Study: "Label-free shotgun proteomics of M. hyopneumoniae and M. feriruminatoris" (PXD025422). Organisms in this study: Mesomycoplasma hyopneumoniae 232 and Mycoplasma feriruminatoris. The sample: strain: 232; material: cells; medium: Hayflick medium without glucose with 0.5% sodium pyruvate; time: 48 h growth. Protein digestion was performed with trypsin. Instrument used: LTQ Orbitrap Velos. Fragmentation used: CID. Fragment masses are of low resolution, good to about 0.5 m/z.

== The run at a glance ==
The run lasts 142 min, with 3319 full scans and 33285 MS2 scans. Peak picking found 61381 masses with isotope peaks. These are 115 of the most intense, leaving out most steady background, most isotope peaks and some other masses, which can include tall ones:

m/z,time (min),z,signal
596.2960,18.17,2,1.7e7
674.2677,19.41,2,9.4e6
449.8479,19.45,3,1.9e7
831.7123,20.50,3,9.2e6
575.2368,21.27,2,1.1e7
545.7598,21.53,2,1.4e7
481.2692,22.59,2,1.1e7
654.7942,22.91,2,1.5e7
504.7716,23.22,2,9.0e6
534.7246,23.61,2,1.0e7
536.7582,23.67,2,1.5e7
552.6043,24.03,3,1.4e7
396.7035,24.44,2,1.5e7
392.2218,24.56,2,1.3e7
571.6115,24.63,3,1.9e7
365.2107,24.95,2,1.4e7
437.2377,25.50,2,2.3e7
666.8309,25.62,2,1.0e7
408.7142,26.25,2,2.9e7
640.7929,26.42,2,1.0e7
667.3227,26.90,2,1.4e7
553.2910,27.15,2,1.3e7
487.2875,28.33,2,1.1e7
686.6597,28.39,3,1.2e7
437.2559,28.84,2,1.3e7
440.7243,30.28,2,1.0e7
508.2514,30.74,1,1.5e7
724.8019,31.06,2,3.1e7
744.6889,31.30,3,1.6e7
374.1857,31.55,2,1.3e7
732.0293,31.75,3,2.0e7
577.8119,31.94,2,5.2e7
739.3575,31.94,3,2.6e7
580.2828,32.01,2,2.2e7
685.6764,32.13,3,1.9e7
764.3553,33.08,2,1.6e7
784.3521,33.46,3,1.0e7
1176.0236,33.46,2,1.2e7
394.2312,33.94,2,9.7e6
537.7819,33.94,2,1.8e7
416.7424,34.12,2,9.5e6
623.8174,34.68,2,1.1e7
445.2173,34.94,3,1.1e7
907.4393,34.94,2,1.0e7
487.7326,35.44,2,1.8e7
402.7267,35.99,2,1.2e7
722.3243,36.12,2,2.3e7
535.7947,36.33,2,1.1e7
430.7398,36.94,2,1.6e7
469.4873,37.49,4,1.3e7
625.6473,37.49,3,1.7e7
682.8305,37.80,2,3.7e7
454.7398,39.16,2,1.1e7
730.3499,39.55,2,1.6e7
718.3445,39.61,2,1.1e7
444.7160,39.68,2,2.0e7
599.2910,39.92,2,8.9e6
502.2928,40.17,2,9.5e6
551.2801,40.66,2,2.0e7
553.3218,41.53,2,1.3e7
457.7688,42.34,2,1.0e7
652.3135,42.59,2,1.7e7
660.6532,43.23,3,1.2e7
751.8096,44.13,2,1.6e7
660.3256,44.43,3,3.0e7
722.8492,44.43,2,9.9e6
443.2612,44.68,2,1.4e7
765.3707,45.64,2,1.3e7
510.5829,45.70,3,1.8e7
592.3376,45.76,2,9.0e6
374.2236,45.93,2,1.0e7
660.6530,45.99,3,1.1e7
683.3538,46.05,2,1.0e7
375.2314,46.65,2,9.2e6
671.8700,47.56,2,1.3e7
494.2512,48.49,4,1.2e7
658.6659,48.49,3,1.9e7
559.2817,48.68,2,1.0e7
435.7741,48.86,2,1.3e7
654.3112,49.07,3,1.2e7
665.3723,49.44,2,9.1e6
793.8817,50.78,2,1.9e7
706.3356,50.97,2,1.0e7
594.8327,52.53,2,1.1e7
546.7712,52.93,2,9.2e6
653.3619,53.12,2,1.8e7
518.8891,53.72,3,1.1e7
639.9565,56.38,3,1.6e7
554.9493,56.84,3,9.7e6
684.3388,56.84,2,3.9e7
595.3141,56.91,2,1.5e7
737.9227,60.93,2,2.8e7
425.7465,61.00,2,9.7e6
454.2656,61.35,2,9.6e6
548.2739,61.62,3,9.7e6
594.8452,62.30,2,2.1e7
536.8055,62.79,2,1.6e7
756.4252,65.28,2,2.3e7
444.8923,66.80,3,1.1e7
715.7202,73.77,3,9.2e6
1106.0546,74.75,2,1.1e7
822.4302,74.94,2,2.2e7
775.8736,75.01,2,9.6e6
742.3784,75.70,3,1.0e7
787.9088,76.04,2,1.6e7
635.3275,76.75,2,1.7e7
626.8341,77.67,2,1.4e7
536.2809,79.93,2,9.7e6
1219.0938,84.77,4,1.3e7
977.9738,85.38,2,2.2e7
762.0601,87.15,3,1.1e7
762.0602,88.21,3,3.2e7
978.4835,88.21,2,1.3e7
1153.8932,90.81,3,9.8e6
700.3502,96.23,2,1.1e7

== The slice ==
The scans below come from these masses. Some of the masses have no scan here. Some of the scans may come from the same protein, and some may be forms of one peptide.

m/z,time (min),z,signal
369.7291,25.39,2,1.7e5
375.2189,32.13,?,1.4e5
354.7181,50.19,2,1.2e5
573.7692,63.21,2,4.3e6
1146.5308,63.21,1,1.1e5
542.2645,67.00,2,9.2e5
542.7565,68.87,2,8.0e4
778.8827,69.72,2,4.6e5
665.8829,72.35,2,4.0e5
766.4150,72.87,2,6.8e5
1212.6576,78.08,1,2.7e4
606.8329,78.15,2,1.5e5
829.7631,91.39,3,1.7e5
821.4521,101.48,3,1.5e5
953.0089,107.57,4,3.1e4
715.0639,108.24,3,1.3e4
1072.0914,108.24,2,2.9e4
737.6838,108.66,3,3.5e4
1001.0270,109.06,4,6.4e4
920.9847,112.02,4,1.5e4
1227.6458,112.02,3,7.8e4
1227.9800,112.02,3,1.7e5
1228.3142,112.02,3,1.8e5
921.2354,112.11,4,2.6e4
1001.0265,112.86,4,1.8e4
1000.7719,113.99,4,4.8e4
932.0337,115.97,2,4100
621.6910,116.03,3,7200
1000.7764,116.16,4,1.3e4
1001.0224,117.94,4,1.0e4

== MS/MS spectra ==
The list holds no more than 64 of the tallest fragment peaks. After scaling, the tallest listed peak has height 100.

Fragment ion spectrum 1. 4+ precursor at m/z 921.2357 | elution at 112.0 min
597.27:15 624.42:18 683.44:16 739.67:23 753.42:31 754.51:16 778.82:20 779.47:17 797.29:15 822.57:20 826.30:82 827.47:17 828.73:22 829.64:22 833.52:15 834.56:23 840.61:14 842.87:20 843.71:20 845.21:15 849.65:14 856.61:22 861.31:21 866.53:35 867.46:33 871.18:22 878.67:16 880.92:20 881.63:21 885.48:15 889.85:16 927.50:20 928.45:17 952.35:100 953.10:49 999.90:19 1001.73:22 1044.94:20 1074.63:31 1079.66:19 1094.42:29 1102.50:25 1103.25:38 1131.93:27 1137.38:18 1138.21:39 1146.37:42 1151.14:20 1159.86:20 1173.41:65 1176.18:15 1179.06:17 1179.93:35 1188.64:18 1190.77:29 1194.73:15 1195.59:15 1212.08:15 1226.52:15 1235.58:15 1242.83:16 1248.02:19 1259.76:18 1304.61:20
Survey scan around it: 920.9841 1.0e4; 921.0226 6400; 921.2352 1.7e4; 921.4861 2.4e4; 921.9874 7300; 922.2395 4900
Candidate sequences:
#1 GVNPTQGVISQLGLIDSVAFKPSIANFTSDYQSVK as its M+1 isotope 65%
#2 GVNPTQGVISQ(deam)LGLIDSVAFKPSIANFTSDYQSVK 10%
#3 GVN(deam)PTQGVISQLGLIDSVAFKPSIANFTSDYQSVK 10%
Source protein: Uncharacterized protein (mhp493, Q600G2, Mesomycoplasma hyopneumoniae)
Fragment matches (best match):
m/z 597.27: b6
m/z 624.42: y5
m/z 753.42: b8
m/z 754.51: b8+i
m/z 826.30: y7
m/z 827.47: y7+i
m/z 840.61: b17^2
m/z 866.53: b9
m/z 927.50: y8
m/z 952.35: y17^2
m/z 1001.73: y18^2
m/z 1074.63: y9
m/z 1102.50: y20^2 or b22-H2O^2
m/z 1146.37: b23-H2O^2
m/z 1188.64: y10
m/z 1194.73: b12
m/z 1259.76: y11

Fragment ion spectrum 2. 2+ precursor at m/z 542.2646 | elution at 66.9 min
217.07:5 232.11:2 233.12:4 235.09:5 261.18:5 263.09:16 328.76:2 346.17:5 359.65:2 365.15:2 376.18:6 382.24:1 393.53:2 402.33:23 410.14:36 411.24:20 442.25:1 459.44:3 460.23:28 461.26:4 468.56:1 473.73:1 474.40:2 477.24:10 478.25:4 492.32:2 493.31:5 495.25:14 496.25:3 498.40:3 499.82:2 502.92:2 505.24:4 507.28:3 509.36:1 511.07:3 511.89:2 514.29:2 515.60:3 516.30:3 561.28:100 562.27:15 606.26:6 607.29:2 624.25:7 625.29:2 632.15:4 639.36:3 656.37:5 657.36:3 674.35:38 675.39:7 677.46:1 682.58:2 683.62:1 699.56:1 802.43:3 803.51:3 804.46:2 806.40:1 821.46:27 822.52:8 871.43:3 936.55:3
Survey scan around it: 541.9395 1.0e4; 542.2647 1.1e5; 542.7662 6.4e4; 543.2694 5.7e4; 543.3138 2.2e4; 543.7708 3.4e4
Candidate sequences:
#1 FDFLTNNGR 99%
Source protein: Uncharacterized protein (mhp493, Q600G2, Mesomycoplasma hyopneumoniae)
Fragment matches:
m/z 232.11: y2
m/z 235.09: a2
m/z 263.09: b2
m/z 346.17: y3
m/z 402.33: y7-H2O^2
m/z 410.14: b3
m/z 460.23: y4
m/z 461.26: y4+i
m/z 495.25: a4
m/z 505.24: b4-H2O
m/z 561.28: y5
m/z 562.27: y5+i
m/z 606.26: b5-H2O
m/z 607.29: b5-H2O+i
m/z 624.25: b5
m/z 625.29: b5+i
m/z 656.37: y6-H2O
m/z 674.35: y6
m/z 675.39: y6+i
m/z 821.46: y7
m/z 822.52: y7+i
m/z 936.55: y8

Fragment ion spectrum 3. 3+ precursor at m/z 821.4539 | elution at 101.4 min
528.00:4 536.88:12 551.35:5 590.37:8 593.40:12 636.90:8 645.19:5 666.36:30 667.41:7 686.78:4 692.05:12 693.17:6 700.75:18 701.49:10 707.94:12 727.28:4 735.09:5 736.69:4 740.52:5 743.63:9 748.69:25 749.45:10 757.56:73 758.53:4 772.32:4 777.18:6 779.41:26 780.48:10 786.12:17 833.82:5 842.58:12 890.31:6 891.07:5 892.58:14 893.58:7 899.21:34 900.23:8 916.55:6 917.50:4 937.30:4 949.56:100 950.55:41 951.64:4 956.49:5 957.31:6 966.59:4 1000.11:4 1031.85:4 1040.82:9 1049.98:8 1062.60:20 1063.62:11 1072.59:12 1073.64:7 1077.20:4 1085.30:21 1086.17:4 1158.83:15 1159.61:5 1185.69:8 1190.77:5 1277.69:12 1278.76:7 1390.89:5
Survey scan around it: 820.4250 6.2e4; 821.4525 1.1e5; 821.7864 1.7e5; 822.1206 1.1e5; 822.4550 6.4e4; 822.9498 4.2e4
Candidate sequences:
#1 YRGVNPTQGVISQLGLIDSVAFK 99%
Source protein: Uncharacterized protein (mhp493, Q600G2, Mesomycoplasma hyopneumoniae)
Fragment matches:
m/z 536.88: b10^2
m/z 551.35: y5
m/z 590.37: b5
m/z 593.40: b11^2
m/z 636.90: b12^2
m/z 666.36: y6
m/z 667.41: y6+i
m/z 692.05: b13-H2O^2
m/z 700.75: b13^2
m/z 757.56: b14^2
m/z 779.41: y7
m/z 780.48: y7+i
m/z 786.12: b15^2
m/z 842.58: b16^2
m/z 892.58: y8
m/z 893.58: y8+i
m/z 899.21: b17^2
m/z 916.55: b8
m/z 917.50: b8+i
m/z 949.56: y9
m/z 950.55: y9+i
m/z 1000.11: b19^2
m/z 1040.82: b20-H2O^2
m/z 1049.98: b20^2
m/z 1062.60: y10
m/z 1063.62: y10+i
m/z 1072.59: b10
m/z 1073.64: b10+i
m/z 1085.30: b21^2
m/z 1158.83: b22^2
m/z 1185.69: b11
m/z 1190.77: y11
m/z 1277.69: y12
m/z 1278.76: y12+i
m/z 1390.89: y13

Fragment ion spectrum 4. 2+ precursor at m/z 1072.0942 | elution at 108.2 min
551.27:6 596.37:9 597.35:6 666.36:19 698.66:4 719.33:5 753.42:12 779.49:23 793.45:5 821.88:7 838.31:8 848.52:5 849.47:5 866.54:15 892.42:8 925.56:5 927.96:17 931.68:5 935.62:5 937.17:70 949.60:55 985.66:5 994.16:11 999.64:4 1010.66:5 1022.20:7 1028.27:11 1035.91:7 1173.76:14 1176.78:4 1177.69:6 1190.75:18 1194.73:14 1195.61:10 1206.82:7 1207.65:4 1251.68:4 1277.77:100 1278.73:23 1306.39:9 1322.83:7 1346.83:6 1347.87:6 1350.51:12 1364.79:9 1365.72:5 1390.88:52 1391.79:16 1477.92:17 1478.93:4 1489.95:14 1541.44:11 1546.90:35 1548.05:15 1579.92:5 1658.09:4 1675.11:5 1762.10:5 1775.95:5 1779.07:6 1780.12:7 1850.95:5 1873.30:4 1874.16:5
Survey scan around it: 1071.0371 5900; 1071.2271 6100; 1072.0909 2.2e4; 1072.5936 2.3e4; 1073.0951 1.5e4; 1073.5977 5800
Compared with scan 3, the neutral mass is about 319.17 Da lighter. Recurring here: scan 3's y5, y6, y7, y9, y11, y12 and y13. Shifted by that mass: scan 3's b8 to 597.35 (b6 here), b10 to 753.42 (b8 here), b11 to 866.54 (b9 here).
Candidate sequences:
#1 GVNPTQGVISQLGLIDSVAFK 99%
Source protein: Uncharacterized protein (mhp493, Q600G2, Mesomycoplasma hyopneumoniae)
Fragment matches:
m/z 551.27: y5
m/z 597.35: b6
m/z 666.36: y6
m/z 753.42: b8
m/z 779.49: y7
m/z 848.52: b9-H2O
m/z 849.47: b9-NH3
m/z 866.54: b9
m/z 925.56: a10
m/z 931.68: y9-H2O
m/z 935.62: b10-H2O
m/z 937.17: y18^2
m/z 949.60: y9
m/z 994.16: y19^2
m/z 1173.76: y11-NH3
m/z 1176.78: b12-H2O
m/z 1177.69: b12-NH3
m/z 1190.75: y11
m/z 1194.73: b12
m/z 1195.61: b12+i
m/z 1251.68: b13
m/z 1277.77: y12
m/z 1278.73: y12+i
m/z 1346.83: b14-H2O
m/z 1347.87: b14-NH3
m/z 1364.79: b14
m/z 1365.72: b14+i
m/z 1390.88: y13
m/z 1391.79: y13+i
m/z 1477.92: b15
m/z 1478.93: b15+i
m/z 1489.95: y14
m/z 1546.90: y15
m/z 1548.05: y15+i
m/z 1675.11: y16
m/z 1762.10: b18-NH3
m/z 1775.95: y17
m/z 1779.07: b18
m/z 1780.12: b18+i

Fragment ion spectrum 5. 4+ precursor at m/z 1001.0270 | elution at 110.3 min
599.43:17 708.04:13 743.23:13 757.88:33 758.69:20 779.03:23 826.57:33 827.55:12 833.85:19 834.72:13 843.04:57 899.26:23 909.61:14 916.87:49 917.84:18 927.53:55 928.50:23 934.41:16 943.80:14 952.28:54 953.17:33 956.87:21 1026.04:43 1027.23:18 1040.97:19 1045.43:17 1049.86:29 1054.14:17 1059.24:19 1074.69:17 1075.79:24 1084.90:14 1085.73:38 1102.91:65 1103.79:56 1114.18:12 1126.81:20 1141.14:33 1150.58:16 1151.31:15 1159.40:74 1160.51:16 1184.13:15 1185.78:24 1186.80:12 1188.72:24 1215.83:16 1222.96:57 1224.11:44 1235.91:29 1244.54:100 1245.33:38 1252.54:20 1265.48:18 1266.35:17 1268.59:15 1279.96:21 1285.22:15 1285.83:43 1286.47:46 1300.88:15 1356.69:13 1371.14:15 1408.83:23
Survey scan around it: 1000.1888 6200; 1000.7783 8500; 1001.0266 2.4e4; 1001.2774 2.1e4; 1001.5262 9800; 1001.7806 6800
Candidate sequences:
#1 YRGVNPTQGVISQLGLIDSVAFKPSIANFTSDYQSVK as its M+1 isotope 45%
#2 YRGVN(deam)PTQGVISQLGLIDSVAFKPSIANFTSDYQSVK 15%
#3 YRGVNPTQGVISQLGLIDSVAFKPSIAN(deam)FTSDYQSVK 10%
#4 YRGVNPTQ(deam)GVISQLGLIDSVAFKPSIANFTSDYQSVK 5%
Source protein: Uncharacterized protein (mhp493, Q600G2, Mesomycoplasma hyopneumoniae), if the peptide is right
Fragment matches (best match):
m/z 757.88: b14^2
m/z 779.03: y14^2
m/z 826.57: y7
m/z 827.55: y7+i
m/z 899.26: b17^2
m/z 909.61: y8-H2O
m/z 927.53: y8
m/z 928.50: y8+i
m/z 952.28: y17^2
m/z 956.87: b18^2
m/z 1045.43: y19^2
m/z 1049.86: b20^2
m/z 1074.69: y9
m/z 1102.91: y20^2
m/z 1159.40: y21^2
m/z 1185.78: b11
m/z 1186.80: b11+i
m/z 1188.72: y10
m/z 1215.83: y22^2
m/z 1222.96: b23^2
m/z 1244.54: y23^2
m/z 1300.88: y24^2

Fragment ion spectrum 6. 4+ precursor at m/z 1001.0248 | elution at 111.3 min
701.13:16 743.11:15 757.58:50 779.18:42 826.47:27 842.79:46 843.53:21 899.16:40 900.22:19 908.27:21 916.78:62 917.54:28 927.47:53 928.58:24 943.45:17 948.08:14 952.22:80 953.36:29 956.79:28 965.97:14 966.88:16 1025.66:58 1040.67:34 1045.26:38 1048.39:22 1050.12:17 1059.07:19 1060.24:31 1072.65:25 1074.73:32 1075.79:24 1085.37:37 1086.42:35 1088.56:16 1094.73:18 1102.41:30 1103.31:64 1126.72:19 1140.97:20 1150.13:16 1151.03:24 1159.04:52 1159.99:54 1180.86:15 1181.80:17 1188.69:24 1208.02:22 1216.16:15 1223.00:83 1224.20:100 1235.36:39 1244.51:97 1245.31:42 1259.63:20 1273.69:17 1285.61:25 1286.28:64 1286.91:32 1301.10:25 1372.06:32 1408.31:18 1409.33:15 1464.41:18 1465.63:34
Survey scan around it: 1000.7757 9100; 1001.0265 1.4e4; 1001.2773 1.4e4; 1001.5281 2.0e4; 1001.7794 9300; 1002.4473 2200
Candidate sequences:
#1 YRGVN(deam)PTQGVISQLGLIDSVAFKPSIANFTSDYQSVK 40%
#2 YRGVNPTQ(deam)GVISQLGLIDSVAFKPSIANFTSDYQSVK 15%
#3 YRGVNPTQGVISQLGLIDSVAFKPSIANFTSDYQSVK as its M+1 isotope 15%
#4 YRGVNPTQGVISQ(deam)LGLIDSVAFKPSIANFTSDYQSVK 5%
Source protein: Uncharacterized protein (mhp493, Q600G2, Mesomycoplasma hyopneumoniae), if the peptide is right
Fragment matches (best match):
m/z 826.47: y7
m/z 927.47: y8
m/z 928.58: y8+i
m/z 948.08: b18-H2O^2
m/z 952.22: y17^2
m/z 1025.66: b29^3
m/z 1045.26: y19^2
m/z 1050.12: b20^2
m/z 1074.73: y9
m/z 1075.79: y9+i
m/z 1088.56: b31^3
m/z 1102.41: y20^2
m/z 1150.13: b22-H2O^2 or y21-H2O^2
m/z 1159.04: y21^2 or b22^2
m/z 1188.69: y10
m/z 1223.00: b23^2
m/z 1244.51: y23^2
m/z 1259.63: y11
m/z 1273.69: b12
m/z 1301.10: y24^2
m/z 1372.06: b26^2
m/z 1408.31: y26^2
m/z 1464.41: b28^2

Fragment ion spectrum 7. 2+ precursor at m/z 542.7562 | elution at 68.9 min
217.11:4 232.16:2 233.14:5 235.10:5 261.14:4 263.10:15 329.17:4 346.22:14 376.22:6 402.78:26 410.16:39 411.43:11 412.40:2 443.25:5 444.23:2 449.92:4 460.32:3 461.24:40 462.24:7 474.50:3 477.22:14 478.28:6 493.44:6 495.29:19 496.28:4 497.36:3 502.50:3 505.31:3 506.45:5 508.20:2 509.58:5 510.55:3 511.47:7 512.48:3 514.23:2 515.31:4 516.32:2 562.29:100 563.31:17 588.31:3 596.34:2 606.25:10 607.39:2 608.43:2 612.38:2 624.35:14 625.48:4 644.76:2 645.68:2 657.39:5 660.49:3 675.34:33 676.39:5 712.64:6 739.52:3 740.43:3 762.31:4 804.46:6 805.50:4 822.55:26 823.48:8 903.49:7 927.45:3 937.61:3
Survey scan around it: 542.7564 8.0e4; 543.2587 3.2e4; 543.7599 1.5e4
Compared with scan 2, this peptide measures about 0.98 Da heavier. Shared peaks include that scan's b2, b3, b5, y2 and y3.
Candidate sequences:
#1 FDFLTN(deam)NGR 98%
Source protein: Uncharacterized protein (mhp493, Q600G2, Mesomycoplasma hyopneumoniae)
Fragment matches:
m/z 232.16: y2
m/z 235.10: a2
m/z 263.10: b2
m/z 346.22: y3
m/z 402.78: y7-H2O^2
m/z 410.16: b3
m/z 443.25: y4-H2O
m/z 461.24: y4
m/z 462.24: y4+i
m/z 495.29: a4
m/z 505.31: b4-H2O
m/z 562.29: y5
m/z 563.31: y5+i
m/z 596.34: a5
m/z 606.25: b5-H2O
m/z 607.39: b5-H2O+i
m/z 624.35: b5
m/z 625.48: b5+i
m/z 657.39: y6-H2O
m/z 675.34: y6
m/z 676.39: y6+i
m/z 804.46: y7-H2O
m/z 822.55: y7
m/z 823.48: y7+i

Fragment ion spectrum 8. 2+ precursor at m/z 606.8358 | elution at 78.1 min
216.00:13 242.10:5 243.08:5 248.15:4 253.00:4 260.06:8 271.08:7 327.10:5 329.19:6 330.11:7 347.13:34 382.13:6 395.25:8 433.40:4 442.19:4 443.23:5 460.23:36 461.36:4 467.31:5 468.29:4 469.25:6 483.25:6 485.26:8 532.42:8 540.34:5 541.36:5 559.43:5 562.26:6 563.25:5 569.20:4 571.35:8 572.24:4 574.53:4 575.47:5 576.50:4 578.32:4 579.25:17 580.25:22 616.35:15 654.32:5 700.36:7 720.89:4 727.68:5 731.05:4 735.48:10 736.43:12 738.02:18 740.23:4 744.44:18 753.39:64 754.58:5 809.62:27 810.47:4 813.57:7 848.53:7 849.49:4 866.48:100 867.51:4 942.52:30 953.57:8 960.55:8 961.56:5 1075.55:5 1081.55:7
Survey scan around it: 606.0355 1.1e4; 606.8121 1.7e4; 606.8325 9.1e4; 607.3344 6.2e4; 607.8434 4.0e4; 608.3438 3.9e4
Compared with scan 4, the neutral mass is about 930.52 Da lighter. The peaks in common include that scan's b8 and b9. Shifted by that mass: scan 4's y11 to 260.06 (y2 here), y12 to 347.13 (y3 here), y13 to 460.23 (y4 here), y14 to 559.43 (y5 here), y15 to 616.35 (y6 here).
Candidate sequences:
#1 GVNPTQGVISQL 99%
Source protein: Uncharacterized protein (mhp493, Q600G2, Mesomycoplasma hyopneumoniae)
Fragment matches:
m/z 242.10: y2-H2O
m/z 260.06: y2
m/z 271.08: b3
m/z 329.19: y3-H2O
m/z 330.11: y3-NH3
m/z 347.13: y3
m/z 442.19: y4-H2O
m/z 443.23: y4-NH3
m/z 460.23: y4
m/z 461.36: y4+i
m/z 469.25: b5
m/z 541.36: y5-H2O
m/z 559.43: y5
m/z 579.25: b6-H2O
m/z 580.25: b6-NH3
m/z 616.35: y6
m/z 654.32: b7
m/z 735.48: b8-H2O
m/z 736.43: b8-NH3
m/z 744.44: y7
m/z 753.39: b8
m/z 754.58: b8+i
m/z 848.53: b9-H2O
m/z 866.48: b9
m/z 867.51: b9+i
m/z 942.52: y9
m/z 953.57: b10
m/z 1081.55: b11

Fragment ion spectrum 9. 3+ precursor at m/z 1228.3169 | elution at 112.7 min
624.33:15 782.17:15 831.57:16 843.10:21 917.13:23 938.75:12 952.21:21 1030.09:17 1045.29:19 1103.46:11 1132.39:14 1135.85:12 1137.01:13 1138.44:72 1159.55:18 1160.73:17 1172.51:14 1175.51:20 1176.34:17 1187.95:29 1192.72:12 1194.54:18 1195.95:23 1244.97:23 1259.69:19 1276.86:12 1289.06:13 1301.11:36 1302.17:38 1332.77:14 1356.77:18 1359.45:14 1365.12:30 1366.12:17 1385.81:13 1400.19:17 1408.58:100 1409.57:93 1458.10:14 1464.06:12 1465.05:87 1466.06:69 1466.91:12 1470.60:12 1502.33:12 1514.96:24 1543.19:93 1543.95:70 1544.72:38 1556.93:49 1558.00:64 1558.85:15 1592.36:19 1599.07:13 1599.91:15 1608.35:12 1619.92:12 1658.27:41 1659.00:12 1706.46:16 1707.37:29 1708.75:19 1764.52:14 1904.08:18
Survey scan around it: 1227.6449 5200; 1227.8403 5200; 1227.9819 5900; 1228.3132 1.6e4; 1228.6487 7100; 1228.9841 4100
Candidate sequences:
#1 GVNPTQGVISQLGLIDSVAFKPSIAN(deam)FTSDYQSVK as its M+1 isotope 85%
Source protein: Uncharacterized protein (mhp493, Q600G2, Mesomycoplasma hyopneumoniae)
Fragment matches:
m/z 624.33: y5
m/z 831.57: b17-H2O^2
m/z 1159.55: y21^2
m/z 1172.51: y10-NH3
m/z 1194.54: b12
m/z 1244.97: y23^2
m/z 1301.11: y24^2
m/z 1365.12: y25^2
m/z 1408.58: y26^2
m/z 1465.05: y27^2
m/z 1514.96: y28^2
m/z 1543.19: y29^2
m/z 1558.00: y14
m/z 1558.85: y14+i
m/z 1658.27: y31^2
m/z 1706.46: y32^2
m/z 1904.08: y17

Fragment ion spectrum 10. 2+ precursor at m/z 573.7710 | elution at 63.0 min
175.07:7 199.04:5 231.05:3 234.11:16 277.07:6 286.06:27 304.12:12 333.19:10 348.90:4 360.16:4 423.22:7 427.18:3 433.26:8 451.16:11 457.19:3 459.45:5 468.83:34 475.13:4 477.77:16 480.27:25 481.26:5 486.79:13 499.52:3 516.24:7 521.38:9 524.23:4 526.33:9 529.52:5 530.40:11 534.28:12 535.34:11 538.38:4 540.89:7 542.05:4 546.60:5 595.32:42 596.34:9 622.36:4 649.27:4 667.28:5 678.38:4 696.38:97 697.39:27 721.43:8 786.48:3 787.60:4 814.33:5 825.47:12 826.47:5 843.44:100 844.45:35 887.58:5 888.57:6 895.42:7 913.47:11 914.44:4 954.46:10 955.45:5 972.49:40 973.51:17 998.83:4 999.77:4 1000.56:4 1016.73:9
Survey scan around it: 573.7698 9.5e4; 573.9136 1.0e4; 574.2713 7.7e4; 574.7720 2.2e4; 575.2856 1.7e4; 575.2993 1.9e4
Candidate sequences:
#1 SSEFTDFVSK 99%
Source protein: Uncharacterized protein (mhp493, Q600G2, Mesomycoplasma hyopneumoniae)
Fragment matches:
m/z 175.07: b2
m/z 234.11: y2
m/z 286.06: b3-H2O
m/z 304.12: b3
m/z 333.19: y3
m/z 423.22: a4
m/z 433.26: b4-H2O
m/z 451.16: b4
m/z 477.77: y8-H2O^2
m/z 480.27: y4
m/z 481.26: y4+i
m/z 486.79: y8^2
m/z 521.38: y9-H2O^2
m/z 524.23: a5
m/z 530.40: y9^2
m/z 534.28: b5-H2O
m/z 595.32: y5
m/z 596.34: y5+i
m/z 649.27: b6-H2O
m/z 667.28: b6
m/z 678.38: y6-H2O
m/z 696.38: y6
m/z 697.39: y6+i
m/z 814.33: b7
m/z 825.47: y7-H2O
m/z 843.44: y7
m/z 844.45: y7+i
m/z 895.42: b8-H2O
m/z 913.47: b8
m/z 914.44: b8+i
m/z 954.46: y8-H2O
m/z 972.49: y8
m/z 973.51: y8+i
m/z 1000.56: b9

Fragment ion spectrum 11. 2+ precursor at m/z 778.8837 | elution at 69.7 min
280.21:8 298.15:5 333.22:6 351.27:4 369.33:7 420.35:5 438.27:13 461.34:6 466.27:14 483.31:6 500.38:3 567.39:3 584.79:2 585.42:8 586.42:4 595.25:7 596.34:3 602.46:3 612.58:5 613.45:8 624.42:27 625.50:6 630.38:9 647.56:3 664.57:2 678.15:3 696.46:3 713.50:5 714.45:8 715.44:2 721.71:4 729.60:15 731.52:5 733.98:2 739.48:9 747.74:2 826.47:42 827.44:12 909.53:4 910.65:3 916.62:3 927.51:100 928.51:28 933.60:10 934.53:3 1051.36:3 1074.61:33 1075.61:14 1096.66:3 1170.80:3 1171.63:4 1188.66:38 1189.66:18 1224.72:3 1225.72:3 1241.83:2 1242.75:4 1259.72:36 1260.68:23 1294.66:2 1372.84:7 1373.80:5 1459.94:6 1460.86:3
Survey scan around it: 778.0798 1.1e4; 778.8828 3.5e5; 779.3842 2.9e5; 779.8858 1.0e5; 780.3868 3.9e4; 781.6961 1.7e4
Candidate sequences:
#1 PSIANFTSDYQSVK 99%
Source protein: Uncharacterized protein (mhp493, Q600G2, Mesomycoplasma hyopneumoniae)
Fragment matches:
m/z 280.21: b3-H2O
m/z 298.15: b3
m/z 333.22: y3
m/z 351.27: b4-H2O
m/z 369.33: b4
m/z 461.34: y4
m/z 466.27: b5-NH3
m/z 483.31: b5
m/z 602.46: a6
m/z 613.45: b6-NH3
m/z 624.42: y5
m/z 625.50: y5+i
m/z 630.38: b6
m/z 713.50: b7-H2O
m/z 714.45: b7-NH3
m/z 715.44: b7-NH3+i
m/z 731.52: b7
m/z 739.48: y6
m/z 826.47: y7
m/z 827.44: y7+i
m/z 909.53: y8-H2O
m/z 910.65: y8-H2O+i
m/z 916.62: b9-NH3
m/z 927.51: y8
m/z 928.51: y8+i
m/z 933.60: b9
m/z 934.53: b9+i
m/z 1074.61: y9
m/z 1075.61: y9+i
m/z 1096.66: b10
m/z 1171.63: y10-NH3
m/z 1188.66: y10
m/z 1189.66: y10+i
m/z 1224.72: b11
m/z 1242.75: y11-NH3
m/z 1259.72: y11
m/z 1260.68: y11+i
m/z 1294.66: b12-NH3
m/z 1372.84: y12
m/z 1373.80: y12+i
m/z 1459.94: y13
m/z 1460.86: y13+i

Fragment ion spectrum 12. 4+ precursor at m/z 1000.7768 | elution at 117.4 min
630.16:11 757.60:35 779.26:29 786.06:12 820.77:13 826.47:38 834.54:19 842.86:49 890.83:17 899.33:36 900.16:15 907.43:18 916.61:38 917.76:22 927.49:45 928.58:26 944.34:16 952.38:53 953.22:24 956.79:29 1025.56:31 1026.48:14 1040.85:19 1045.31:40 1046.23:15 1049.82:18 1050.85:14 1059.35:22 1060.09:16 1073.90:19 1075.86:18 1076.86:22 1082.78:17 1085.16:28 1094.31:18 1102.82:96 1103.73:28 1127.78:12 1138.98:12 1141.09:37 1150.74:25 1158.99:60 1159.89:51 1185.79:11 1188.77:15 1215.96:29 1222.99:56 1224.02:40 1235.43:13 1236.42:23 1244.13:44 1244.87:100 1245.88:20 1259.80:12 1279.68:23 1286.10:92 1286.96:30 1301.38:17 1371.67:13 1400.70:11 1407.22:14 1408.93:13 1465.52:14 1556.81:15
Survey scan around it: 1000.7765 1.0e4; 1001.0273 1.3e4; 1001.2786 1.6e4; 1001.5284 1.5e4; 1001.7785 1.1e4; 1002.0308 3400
Compared with scan 3, the neutral mass is about 1537.74 Da heavier. Recurring here: that scan's b8, b11, b14^2, b15^2, b17^2, b20^2 and b21^2.
Candidate sequences:
#1 YRGVNPTQGVISQLGLIDSVAFKPSIANFTSDYQSVK 90%
Source protein: Uncharacterized protein (mhp493, Q600G2, Mesomycoplasma hyopneumoniae)
Fragment matches:
m/z 757.60: b14^2
m/z 786.06: b15^2
m/z 826.47: y7
m/z 842.86: b16^2 or y15^2
m/z 899.33: b17^2
m/z 916.61: b8
m/z 917.76: b8+i
m/z 927.49: y8
m/z 928.58: y8+i
m/z 952.38: y17^2
m/z 956.79: b18^2
m/z 1025.56: b29^3
m/z 1040.85: b20-H2O^2
m/z 1045.31: y19^2
m/z 1049.82: b20^2
m/z 1085.16: b21^2
m/z 1102.82: y20^2
m/z 1158.99: b22^2 or y21^2
m/z 1185.79: b11
m/z 1188.77: y10
m/z 1215.96: y22^2
m/z 1222.99: b23^2
m/z 1244.13: y23^2
m/z 1259.80: y11
m/z 1371.67: b26^2
m/z 1400.70: b13
m/z 1407.22: b27^2
m/z 1556.81: y14

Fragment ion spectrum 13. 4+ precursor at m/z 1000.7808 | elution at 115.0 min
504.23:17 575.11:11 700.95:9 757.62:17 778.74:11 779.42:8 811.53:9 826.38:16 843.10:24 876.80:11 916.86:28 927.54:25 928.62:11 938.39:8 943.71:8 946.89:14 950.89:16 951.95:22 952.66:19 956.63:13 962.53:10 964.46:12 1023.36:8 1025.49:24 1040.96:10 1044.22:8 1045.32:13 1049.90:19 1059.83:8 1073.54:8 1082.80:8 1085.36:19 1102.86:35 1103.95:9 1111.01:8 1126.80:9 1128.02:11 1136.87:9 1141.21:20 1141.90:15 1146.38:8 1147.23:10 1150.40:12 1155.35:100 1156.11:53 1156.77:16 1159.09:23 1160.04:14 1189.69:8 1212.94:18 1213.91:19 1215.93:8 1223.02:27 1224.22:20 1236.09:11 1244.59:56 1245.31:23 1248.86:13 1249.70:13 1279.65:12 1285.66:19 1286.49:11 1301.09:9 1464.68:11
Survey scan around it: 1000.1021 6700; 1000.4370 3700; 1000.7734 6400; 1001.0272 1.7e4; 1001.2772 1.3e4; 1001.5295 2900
The same precursor as scan 12, but 2 min earlier. Recurring here: scan 12's b21^2, b23^2, y7, y8, y19^2, y20^2, y22^2 and y23^2.
Candidate sequences:
#1 YRGVNPTQGVISQLGLIDSVAFKPSIANFTSDYQSVK 90%
Source protein: Uncharacterized protein (mhp493, Q600G2, Mesomycoplasma hyopneumoniae)
Fragment matches:
m/z 700.95: b13^2
m/z 757.62: b14^2
m/z 826.38: y7
m/z 927.54: y8
m/z 928.62: y8+i
m/z 956.63: b18^2 or b9-NH3
m/z 1045.32: y19^2
m/z 1049.90: b20^2
m/z 1085.36: b21^2
m/z 1102.86: y20^2
m/z 1159.09: y21^2 or b22^2
m/z 1213.91: b23-H2O^2
m/z 1215.93: y22^2
m/z 1223.02: b23^2
m/z 1244.59: y23^2
m/z 1285.66: b36^3
m/z 1301.09: y24^2

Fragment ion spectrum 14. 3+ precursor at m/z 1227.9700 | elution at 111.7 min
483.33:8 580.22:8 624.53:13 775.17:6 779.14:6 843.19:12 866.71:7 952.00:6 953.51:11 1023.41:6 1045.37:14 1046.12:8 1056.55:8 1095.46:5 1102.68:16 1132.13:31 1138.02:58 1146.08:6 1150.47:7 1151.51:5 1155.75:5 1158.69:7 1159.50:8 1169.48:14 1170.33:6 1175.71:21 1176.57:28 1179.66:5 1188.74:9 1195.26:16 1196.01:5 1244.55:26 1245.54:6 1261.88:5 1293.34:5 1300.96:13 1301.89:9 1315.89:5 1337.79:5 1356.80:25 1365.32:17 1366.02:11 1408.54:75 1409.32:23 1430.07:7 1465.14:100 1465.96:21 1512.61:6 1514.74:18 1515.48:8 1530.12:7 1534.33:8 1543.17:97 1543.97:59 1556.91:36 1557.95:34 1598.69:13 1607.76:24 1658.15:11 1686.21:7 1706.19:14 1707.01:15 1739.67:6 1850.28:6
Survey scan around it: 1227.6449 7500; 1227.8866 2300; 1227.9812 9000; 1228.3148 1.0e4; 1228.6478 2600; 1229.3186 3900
Candidate sequences:
#1 GVNPTQGVISQ(deam)LGLIDSVAFKPSIANFTSDYQSVK 40%
#2 GVNPTQGVISQLGLIDSVAFKPSIAN(deam)FTSDYQSVK 25%
The fragments leave the site open.
Source protein: Uncharacterized protein (mhp493, Q600G2, Mesomycoplasma hyopneumoniae), if the peptide is right
Fragment matches (best match):
m/z 580.22: b6-NH3
m/z 624.53: y5
m/z 843.19: y15^2
m/z 952.00: y17^2
m/z 953.51: b10
m/z 1045.37: y19^2
m/z 1056.55: y9-H2O
m/z 1102.68: y20^2
m/z 1138.02: y32^3
m/z 1155.75: b23^2
m/z 1159.50: y21^2
m/z 1188.74: y10
m/z 1244.55: y23^2
m/z 1300.96: y24^2
m/z 1365.32: y25^2
m/z 1408.54: y26^2
m/z 1465.14: y27^2
m/z 1514.74: y28^2
m/z 1534.33: y29-H2O^2
m/z 1543.17: y29^2
m/z 1556.91: y14
m/z 1557.95: y14+i
m/z 1598.69: y30-NH3^2 or y30-H2O^2
m/z 1607.76: y30^2
m/z 1658.15: y31^2
m/z 1706.19: y32^2

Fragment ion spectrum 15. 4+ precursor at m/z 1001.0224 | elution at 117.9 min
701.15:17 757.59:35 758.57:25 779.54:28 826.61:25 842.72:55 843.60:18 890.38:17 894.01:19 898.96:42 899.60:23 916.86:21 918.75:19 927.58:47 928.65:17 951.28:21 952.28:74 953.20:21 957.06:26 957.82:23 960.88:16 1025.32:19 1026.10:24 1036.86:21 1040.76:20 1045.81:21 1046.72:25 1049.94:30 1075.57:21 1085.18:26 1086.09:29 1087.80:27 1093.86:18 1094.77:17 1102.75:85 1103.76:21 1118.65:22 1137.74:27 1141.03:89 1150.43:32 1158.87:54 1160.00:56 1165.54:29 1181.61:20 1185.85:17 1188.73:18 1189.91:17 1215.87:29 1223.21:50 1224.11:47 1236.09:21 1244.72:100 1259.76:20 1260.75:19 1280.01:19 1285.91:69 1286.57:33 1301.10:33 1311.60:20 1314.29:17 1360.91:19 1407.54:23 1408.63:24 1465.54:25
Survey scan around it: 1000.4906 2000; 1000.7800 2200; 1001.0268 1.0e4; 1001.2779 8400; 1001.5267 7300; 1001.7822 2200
Against scan 13, this peptide measures about 0.97 Da heavier. Recurring here: scan 13's b14^2, b20^2, b21^2, b36^3, y8, y19^2, y23^2 and y24^2.
Candidate sequences:
#1 YRGVNPTQGVISQLGLIDSVAFKPSIAN(deam)FTSDYQSVK 55%
#2 YRGVNPTQGVISQLGLIDSVAFKPSIANFTSDYQ(deam)SVK 15%
The fragments leave the site open.
Source protein: Uncharacterized protein (mhp493, Q600G2, Mesomycoplasma hyopneumoniae), if the peptide is right
Fragment matches (best match):
m/z 701.15: b13^2
m/z 757.59: b14^2
m/z 779.54: y14^2
m/z 842.72: b16^2
m/z 898.96: b17^2
m/z 927.58: y8
m/z 928.65: y8+i
m/z 1040.76: b20-H2O^2
m/z 1045.81: y19^2
m/z 1049.94: b20^2
m/z 1085.18: b21^2
m/z 1158.87: b22^2
m/z 1160.00: y21^2
m/z 1244.72: y23^2
m/z 1285.91: b36^3
m/z 1301.10: y24^2
m/z 1408.63: y26^2
m/z 1465.54: y27^2

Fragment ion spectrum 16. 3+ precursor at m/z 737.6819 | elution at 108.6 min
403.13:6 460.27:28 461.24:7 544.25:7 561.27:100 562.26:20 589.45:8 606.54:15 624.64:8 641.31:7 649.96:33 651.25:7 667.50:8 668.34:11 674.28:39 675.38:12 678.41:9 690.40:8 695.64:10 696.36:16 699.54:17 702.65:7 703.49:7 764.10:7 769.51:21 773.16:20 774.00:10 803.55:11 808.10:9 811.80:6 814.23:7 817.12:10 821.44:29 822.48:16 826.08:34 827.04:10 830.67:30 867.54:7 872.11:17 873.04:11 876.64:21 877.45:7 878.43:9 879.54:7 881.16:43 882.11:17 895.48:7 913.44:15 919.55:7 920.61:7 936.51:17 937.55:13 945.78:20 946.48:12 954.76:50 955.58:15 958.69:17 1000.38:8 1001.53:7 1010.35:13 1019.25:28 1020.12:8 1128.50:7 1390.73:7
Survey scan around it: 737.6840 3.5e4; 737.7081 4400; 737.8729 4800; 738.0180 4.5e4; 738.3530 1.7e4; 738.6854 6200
Compared with scan 10, the neutral mass is about 1064.50 Da heavier. Recurring here: scan 10's b7, b8 and b9.
Candidate sequences:
#1 SSEFTDFVSKFDFLTNNGR 99%
Source protein: Uncharacterized protein (mhp493, Q600G2, Mesomycoplasma hyopneumoniae)
Fragment matches:
m/z 460.27: y4
m/z 461.24: y4+i
m/z 544.25: y5-NH3
m/z 561.27: y5
m/z 562.26: y5+i
m/z 606.54: y10^2
m/z 649.96: y11^2
m/z 674.28: y6
m/z 675.38: y6+i
m/z 690.40: y12-H2O^2
m/z 699.54: y12^2
m/z 764.10: y13-H2O^2
m/z 769.51: b13^2
m/z 773.16: y13^2
m/z 814.23: b7
m/z 817.12: b14-H2O^2
m/z 821.44: y7
m/z 822.48: y7+i
m/z 826.08: b14^2
m/z 830.67: y14^2
m/z 867.54: b15-H2O^2
m/z 872.11: y15-H2O^2
m/z 876.64: b15^2
m/z 881.16: y15^2
m/z 895.48: b8-H2O
m/z 913.44: b8
m/z 936.51: y8
m/z 954.76: y16^2
m/z 1000.38: b9
m/z 1019.25: y17^2 or b18^2
m/z 1128.50: b10
m/z 1390.73: b12

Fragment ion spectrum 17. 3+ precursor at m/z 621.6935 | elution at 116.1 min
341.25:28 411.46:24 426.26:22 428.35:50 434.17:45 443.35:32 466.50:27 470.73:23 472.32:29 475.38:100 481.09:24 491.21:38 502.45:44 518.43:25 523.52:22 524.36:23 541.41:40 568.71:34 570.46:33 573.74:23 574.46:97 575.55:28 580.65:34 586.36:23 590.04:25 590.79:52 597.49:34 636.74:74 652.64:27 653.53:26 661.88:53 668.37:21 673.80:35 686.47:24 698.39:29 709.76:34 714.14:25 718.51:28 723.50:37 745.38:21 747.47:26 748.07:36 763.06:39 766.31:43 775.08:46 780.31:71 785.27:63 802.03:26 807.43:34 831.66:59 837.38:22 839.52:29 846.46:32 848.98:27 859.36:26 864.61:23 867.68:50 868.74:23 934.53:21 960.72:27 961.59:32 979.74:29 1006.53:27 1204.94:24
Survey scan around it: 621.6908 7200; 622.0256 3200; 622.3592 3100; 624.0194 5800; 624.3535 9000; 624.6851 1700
Candidate sequences:
#1 TAAAIIGSTVFGTVVGLASK 90%
Source protein: Uncharacterized protein (mhp493, Q600G2, Mesomycoplasma hyopneumoniae)
Fragment matches:
m/z 428.35: b5
m/z 443.35: b10^2
m/z 475.38: y5
m/z 541.41: b6
m/z 574.46: y6
m/z 575.55: y6+i
m/z 590.04: y12^2
m/z 661.88: y14^2
m/z 718.51: y15^2
m/z 723.50: b16^2
m/z 775.08: y16^2
m/z 780.31: b17^2
m/z 831.66: y9
m/z 846.46: y18^2
m/z 859.36: b19^2

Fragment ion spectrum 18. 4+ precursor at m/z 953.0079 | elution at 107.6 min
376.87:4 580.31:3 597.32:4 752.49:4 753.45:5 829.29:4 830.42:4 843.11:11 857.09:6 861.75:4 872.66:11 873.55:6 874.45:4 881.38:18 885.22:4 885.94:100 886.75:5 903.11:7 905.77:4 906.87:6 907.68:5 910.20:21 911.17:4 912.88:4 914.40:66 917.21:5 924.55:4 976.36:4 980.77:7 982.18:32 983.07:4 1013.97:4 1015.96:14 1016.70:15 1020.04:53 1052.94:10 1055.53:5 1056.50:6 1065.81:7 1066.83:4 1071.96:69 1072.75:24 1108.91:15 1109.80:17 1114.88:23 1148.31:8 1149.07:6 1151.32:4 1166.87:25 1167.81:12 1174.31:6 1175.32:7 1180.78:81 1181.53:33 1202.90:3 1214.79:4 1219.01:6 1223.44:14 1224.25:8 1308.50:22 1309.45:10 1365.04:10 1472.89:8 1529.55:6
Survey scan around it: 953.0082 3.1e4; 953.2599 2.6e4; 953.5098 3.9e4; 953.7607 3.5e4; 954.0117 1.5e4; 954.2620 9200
Candidate sequences:
#1 GVNPTQGVISQLGLIDSVAFKPSIANFTSDYQSVKK 99%
Source protein: Uncharacterized protein (mhp493, Q600G2, Mesomycoplasma hyopneumoniae)
Fragment matches:
m/z 376.87: y6^2
m/z 580.31: b6-NH3
m/z 597.32: b6
m/z 752.49: y6
m/z 753.45: b8
m/z 843.11: y15^2
m/z 872.66: y24^3
m/z 881.38: b18-H2O^2 or b18-NH3^2
m/z 910.20: y25^3
m/z 982.18: y27^3
m/z 1015.96: y18^2
m/z 1020.04: y28^3
m/z 1052.94: y29^3
m/z 1055.53: y9
m/z 1071.96: y30^3
m/z 1108.91: y20^2 or y31-NH3^3
m/z 1148.31: y32^3
m/z 1166.87: y21^2
m/z 1180.78: y33^3
m/z 1223.44: y22^2
m/z 1308.50: y24^2
m/z 1365.04: y25^2

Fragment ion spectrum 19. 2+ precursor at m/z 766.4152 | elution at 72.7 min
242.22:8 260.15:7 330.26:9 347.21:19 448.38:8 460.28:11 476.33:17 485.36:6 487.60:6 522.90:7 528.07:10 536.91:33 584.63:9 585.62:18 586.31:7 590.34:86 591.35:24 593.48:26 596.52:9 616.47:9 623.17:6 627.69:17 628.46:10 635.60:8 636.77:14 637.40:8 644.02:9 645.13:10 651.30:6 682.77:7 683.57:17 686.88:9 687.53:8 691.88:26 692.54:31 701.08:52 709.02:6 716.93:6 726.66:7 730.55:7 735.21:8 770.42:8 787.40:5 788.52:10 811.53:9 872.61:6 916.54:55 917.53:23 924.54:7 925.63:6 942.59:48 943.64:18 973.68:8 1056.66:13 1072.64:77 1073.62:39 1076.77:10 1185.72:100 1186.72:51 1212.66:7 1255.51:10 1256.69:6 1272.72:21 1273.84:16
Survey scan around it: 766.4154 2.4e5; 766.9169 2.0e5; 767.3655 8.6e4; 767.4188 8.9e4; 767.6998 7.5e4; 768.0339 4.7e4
Relative to scan 8, the neutral mass is about 319.16 Da heavier. The peaks in common include that scan's y2, y3, y4, y6 and y9. Moved by the same mass: that scan's b3 to 590.34 (b5 here), b5 to 788.52 (b7 here), b7 to 973.68 (b9 here), b8 to 1072.64 (b10 here), b9 to 1185.72 (b11 here).
Candidate sequences:
#1 YRGVNPTQGVISQL 99%
Source protein: Uncharacterized protein (mhp493, Q600G2, Mesomycoplasma hyopneumoniae)
Fragment matches:
m/z 242.22: y2-H2O
m/z 260.15: y2
m/z 330.26: y3-NH3
m/z 347.21: y3
m/z 448.38: a4
m/z 460.28: y4
m/z 476.33: b4
m/z 536.91: b10^2
m/z 590.34: b5
m/z 591.35: b5+i
m/z 593.48: b11^2
m/z 616.47: y6
m/z 687.53: b6
m/z 701.08: b13^2
m/z 770.42: b7-H2O
m/z 788.52: b7
m/z 916.54: b8
m/z 917.53: b8+i
m/z 924.54: y9-H2O
m/z 942.59: y9
m/z 943.64: y9+i
m/z 973.68: b9
m/z 1056.66: y10
m/z 1072.64: b10
m/z 1073.62: b10+i
m/z 1185.72: b11
m/z 1186.72: b11+i
m/z 1212.66: y12
m/z 1272.72: b12
m/z 1273.84: b12+i

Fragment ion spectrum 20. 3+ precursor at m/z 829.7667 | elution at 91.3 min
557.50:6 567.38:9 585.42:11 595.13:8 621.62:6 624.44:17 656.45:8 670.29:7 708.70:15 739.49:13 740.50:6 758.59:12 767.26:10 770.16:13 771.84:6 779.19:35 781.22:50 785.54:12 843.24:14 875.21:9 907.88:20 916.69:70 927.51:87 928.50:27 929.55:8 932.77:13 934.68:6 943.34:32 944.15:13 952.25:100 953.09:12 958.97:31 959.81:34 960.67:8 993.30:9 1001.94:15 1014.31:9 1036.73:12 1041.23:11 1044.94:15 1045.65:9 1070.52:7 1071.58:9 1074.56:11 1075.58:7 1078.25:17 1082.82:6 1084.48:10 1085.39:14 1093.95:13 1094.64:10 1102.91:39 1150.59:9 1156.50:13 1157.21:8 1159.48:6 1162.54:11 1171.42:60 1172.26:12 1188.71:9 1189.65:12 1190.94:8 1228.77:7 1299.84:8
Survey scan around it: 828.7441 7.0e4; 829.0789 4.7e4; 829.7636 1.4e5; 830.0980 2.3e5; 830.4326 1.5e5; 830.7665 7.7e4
Against scan 11, the neutral mass is about 930.53 Da heavier. The peaks in common include that scan's y5, y6, y8, y9 and y10. Shifted by that mass: scan 11's b3 to 1228.77 (b12 here), b4 to 1299.84 (b13 here).
Candidate sequences:
#1 GLIDSVAFKPSIANFTSDYQSVK 99%
Source protein: Uncharacterized protein (mhp493, Q600G2, Mesomycoplasma hyopneumoniae)
Fragment matches:
m/z 557.50: a6
m/z 567.38: b6-H2O
m/z 585.42: b6
m/z 595.13: y10^2
m/z 624.44: y5
m/z 656.45: b7
m/z 739.49: y6
m/z 740.50: y6+i
m/z 779.19: y14^2
m/z 781.22: b15^2
m/z 785.54: b8-H2O
m/z 843.24: y15^2
m/z 875.21: b17^2
m/z 916.69: y16^2
m/z 927.51: y8
m/z 928.50: y8+i
m/z 932.77: b18^2
m/z 952.25: y17^2
m/z 1001.94: y18^2
m/z 1014.31: b19^2
m/z 1074.56: y9
m/z 1075.58: y9+i
m/z 1078.25: b20^2
m/z 1102.91: y20^2
m/z 1159.48: y21^2
m/z 1171.42: b22^2
m/z 1188.71: y10
m/z 1228.77: b12
m/z 1299.84: b13

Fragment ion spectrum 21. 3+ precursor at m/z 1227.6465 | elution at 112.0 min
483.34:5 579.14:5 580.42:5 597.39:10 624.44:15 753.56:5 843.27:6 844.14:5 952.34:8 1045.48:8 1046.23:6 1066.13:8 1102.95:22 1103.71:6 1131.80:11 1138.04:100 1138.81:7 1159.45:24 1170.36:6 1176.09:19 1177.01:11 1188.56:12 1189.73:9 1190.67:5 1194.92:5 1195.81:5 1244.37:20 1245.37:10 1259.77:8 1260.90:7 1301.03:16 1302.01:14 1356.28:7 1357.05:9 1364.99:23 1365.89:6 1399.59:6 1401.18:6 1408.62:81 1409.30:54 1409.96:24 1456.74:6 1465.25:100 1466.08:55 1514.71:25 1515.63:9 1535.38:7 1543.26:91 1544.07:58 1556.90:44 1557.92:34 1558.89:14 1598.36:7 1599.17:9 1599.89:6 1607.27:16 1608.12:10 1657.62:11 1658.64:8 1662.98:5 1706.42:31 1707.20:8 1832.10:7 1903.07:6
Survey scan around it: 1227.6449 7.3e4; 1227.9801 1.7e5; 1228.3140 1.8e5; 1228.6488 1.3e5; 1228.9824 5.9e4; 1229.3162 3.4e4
Against scan 18, the neutral mass is about 128.08 Da lighter. Shared peaks include that scan's b6 and b8. Moved by the same mass, divided by the ion's charge: that scan's y6 to 624.44 (y5 here), y18^2 to 952.34 (y17^2 here), y22^2 to 1159.45 (y21^2 here), y24^2 to 1244.37 (y23^2 here), y25^2 to 1301.03 (y24^2 here).
Candidate sequences:
#1 GVNPTQGVISQLGLIDSVAFKPSIANFTSDYQSVK 99%
Source protein: Uncharacterized protein (mhp493, Q600G2, Mesomycoplasma hyopneumoniae)
Fragment matches:
m/z 580.42: b6-NH3
m/z 597.39: b6
m/z 624.44: y5
m/z 753.56: b8
m/z 843.27: y15^2
m/z 952.34: y17^2
m/z 1045.48: y19^2
m/z 1102.95: y20^2 or b22-H2O^2
m/z 1131.80: y32-H2O^3
m/z 1138.04: y32^3
m/z 1159.45: y21^2
m/z 1176.09: y33^3
m/z 1188.56: y10
m/z 1189.73: y10+i
m/z 1194.92: b12
m/z 1244.37: y23^2
m/z 1259.77: y11
m/z 1260.90: y11+i
m/z 1301.03: y24^2
m/z 1364.99: y25^2 or b14
m/z 1408.62: y26^2
m/z 1465.25: y27^2
m/z 1514.71: y28^2
m/z 1543.26: y29^2
m/z 1556.90: y14
m/z 1557.92: y14+i
m/z 1607.27: y30^2
m/z 1657.62: y31^2
m/z 1662.98: b17-NH3
m/z 1903.07: y17

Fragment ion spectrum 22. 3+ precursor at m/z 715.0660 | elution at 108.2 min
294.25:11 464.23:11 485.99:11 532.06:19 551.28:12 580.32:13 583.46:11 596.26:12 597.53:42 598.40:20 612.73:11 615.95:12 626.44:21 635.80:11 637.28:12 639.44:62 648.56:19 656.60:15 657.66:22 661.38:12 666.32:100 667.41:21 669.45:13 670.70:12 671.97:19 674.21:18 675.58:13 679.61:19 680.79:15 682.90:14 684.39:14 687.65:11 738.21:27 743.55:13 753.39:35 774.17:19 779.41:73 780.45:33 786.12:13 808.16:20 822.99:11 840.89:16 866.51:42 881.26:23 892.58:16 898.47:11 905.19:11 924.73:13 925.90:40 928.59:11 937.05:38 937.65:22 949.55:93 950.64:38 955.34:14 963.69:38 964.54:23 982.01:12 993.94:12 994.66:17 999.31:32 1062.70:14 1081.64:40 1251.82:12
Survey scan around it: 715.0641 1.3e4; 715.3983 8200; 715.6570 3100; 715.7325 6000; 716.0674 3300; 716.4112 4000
The same neutral mass as scan 4, at another charge and at about the same time. The peaks in common include scan 4's b9, b13, y5, y6, y7, y9, y18^2 and y19^2.
Candidate sequences:
#1 GVNPTQGVISQLGLIDSVAFK 99%
Source protein: Uncharacterized protein (mhp493, Q600G2, Mesomycoplasma hyopneumoniae)
Fragment matches:
m/z 294.25: y2
m/z 464.23: y4
m/z 532.06: y10^2
m/z 551.28: y5
m/z 580.32: b6-NH3
m/z 626.44: b13^2
m/z 637.28: b7-NH3
m/z 639.44: y12^2
m/z 666.32: y6
m/z 667.41: y6+i
m/z 682.90: b14^2
m/z 753.39: b8
m/z 774.17: y15^2
m/z 779.41: y7
m/z 780.45: y7+i
m/z 866.51: b9
m/z 892.58: y8
m/z 925.90: b19^2
m/z 937.05: y18^2
m/z 949.55: y9
m/z 950.64: y9+i
m/z 993.94: y19^2
m/z 999.31: b20^2
m/z 1062.70: y10
m/z 1081.64: b11
m/z 1251.82: b13

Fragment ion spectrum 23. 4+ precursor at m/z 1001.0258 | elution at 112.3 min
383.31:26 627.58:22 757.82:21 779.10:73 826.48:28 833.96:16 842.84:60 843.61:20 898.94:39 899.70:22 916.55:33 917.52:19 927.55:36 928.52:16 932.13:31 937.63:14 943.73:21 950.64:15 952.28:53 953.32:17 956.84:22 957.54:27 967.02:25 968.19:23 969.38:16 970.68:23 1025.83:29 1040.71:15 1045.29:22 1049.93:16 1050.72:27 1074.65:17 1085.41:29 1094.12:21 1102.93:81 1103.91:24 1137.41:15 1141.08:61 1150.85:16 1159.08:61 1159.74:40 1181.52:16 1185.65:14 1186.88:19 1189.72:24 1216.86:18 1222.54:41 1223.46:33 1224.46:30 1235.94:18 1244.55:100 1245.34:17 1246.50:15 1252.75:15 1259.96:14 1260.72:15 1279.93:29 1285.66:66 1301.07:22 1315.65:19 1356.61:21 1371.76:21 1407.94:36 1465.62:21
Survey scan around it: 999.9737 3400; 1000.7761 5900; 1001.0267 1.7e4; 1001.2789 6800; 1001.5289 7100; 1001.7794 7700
Relative to scan 13, this peptide measures about 0.98 Da heavier. The peaks in common include scan 13's b14^2, b20^2, b21^2, b23^2, y7, y8, y20^2 and y23^2.
Candidate sequences:
#1 YRGVNPTQGVISQLGLIDSVAFKPSIAN(deam)FTSDYQSVK 65%
#2 YRGVN(deam)PTQGVISQLGLIDSVAFKPSIANFTSDYQSVK 10%
#3 YRGVNPTQGVISQLGLIDSVAFKPSIANFTSDYQSVK as its M+1 isotope 5%
#4 YRGVNPTQ(deam)GVISQLGLIDSVAFKPSIANFTSDYQSVK 5%
Source protein: Uncharacterized protein (mhp493, Q600G2, Mesomycoplasma hyopneumoniae)
Fragment matches (best match):
m/z 757.82: b14^2
m/z 826.48: y7
m/z 842.84: b16^2
m/z 898.94: b17^2
m/z 916.55: b8
m/z 917.52: b8+i
m/z 927.55: y8
m/z 928.52: y8+i
m/z 956.84: b18^2
m/z 1025.83: b29^3
m/z 1040.71: b20-H2O^2
m/z 1049.93: b20^2
m/z 1074.65: y9
m/z 1085.41: b21^2
m/z 1102.93: y20^2
m/z 1159.08: b22^2
m/z 1159.74: y21^2
m/z 1185.65: b11
m/z 1189.72: y10
m/z 1222.54: b23^2
m/z 1244.55: y23^2
m/z 1260.72: y11
m/z 1465.62: y27^2

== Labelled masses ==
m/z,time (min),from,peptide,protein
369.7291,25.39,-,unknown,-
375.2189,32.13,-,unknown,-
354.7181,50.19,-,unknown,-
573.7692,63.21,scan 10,SSEFTDFVSK,mhp493
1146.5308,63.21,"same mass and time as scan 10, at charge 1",SSEFTDFVSK,mhp493
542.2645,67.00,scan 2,FDFLTNNGR,mhp493
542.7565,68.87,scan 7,FDFLTN(deam)NGR,mhp493
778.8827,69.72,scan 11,PSIANFTSDYQSVK,mhp493
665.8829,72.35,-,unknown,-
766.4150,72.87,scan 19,YRGVNPTQGVISQL,mhp493
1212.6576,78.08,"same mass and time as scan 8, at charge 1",GVNPTQGVISQL,mhp493
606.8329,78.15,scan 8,GVNPTQGVISQL,mhp493
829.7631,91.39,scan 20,GLIDSVAFKPSIANFTSDYQSVK,mhp493
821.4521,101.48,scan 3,YRGVNPTQGVISQLGLIDSVAFK,mhp493
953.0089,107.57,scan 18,GVNPTQGVISQLGLIDSVAFKPSIANFTSDYQSVKK,mhp493
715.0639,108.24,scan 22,GVNPTQGVISQLGLIDSVAFK,mhp493
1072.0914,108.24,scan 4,GVNPTQGVISQLGLIDSVAFK,mhp493
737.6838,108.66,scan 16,SSEFTDFVSKFDFLTNNGR,mhp493
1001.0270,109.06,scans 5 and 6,YRGVNPTQGVISQLGLIDSVAFKPSIANFTSDYQSVK as its M+1 isotope (only a guess),"mhp493, if the peptide is right"
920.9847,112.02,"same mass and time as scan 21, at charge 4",GVNPTQGVISQLGLIDSVAFKPSIANFTSDYQSVK,mhp493
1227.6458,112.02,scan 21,GVNPTQGVISQLGLIDSVAFKPSIANFTSDYQSVK,mhp493
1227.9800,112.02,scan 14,GVNPTQGVISQ(deam)LGLIDSVAFKPSIANFTSDYQSVK (only a guess),"mhp493, if the peptide is right"
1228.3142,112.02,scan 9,GVNPTQGVISQLGLIDSVAFKPSIAN(deam)FTSDYQSVK as its M+1 isotope,mhp493
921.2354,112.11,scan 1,GVNPTQGVISQLGLIDSVAFKPSIANFTSDYQSVK as its M+1 isotope (modification uncertain),mhp493
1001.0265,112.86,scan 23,YRGVNPTQGVISQLGLIDSVAFKPSIAN(deam)FTSDYQSVK (modification uncertain),mhp493
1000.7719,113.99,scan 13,YRGVNPTQGVISQLGLIDSVAFKPSIANFTSDYQSVK,mhp493
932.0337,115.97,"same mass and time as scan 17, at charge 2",TAAAIIGSTVFGTVVGLASK,mhp493
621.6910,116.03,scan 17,TAAAIIGSTVFGTVVGLASK,mhp493
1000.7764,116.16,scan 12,YRGVNPTQGVISQLGLIDSVAFKPSIANFTSDYQSVK,mhp493
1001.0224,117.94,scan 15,YRGVNPTQGVISQLGLIDSVAFKPSIAN(deam)FTSDYQSVK (uncertain),"mhp493, if the peptide is right"

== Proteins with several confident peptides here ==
- Scans 1, 2, 3, 4, 7, 8, 9, 10, 11, 12, 13, 16, 17, 18, 19, 20, 21, 22 and 23: 13 peptides of Uncharacterized protein (mhp493, Q600G2, Mesomycoplasma hyopneumoniae). These scans cover residues 12-31, 34-71 and 83-101 of its 1879 residues. Scans 5, 6, 14 and 15 may belong here too.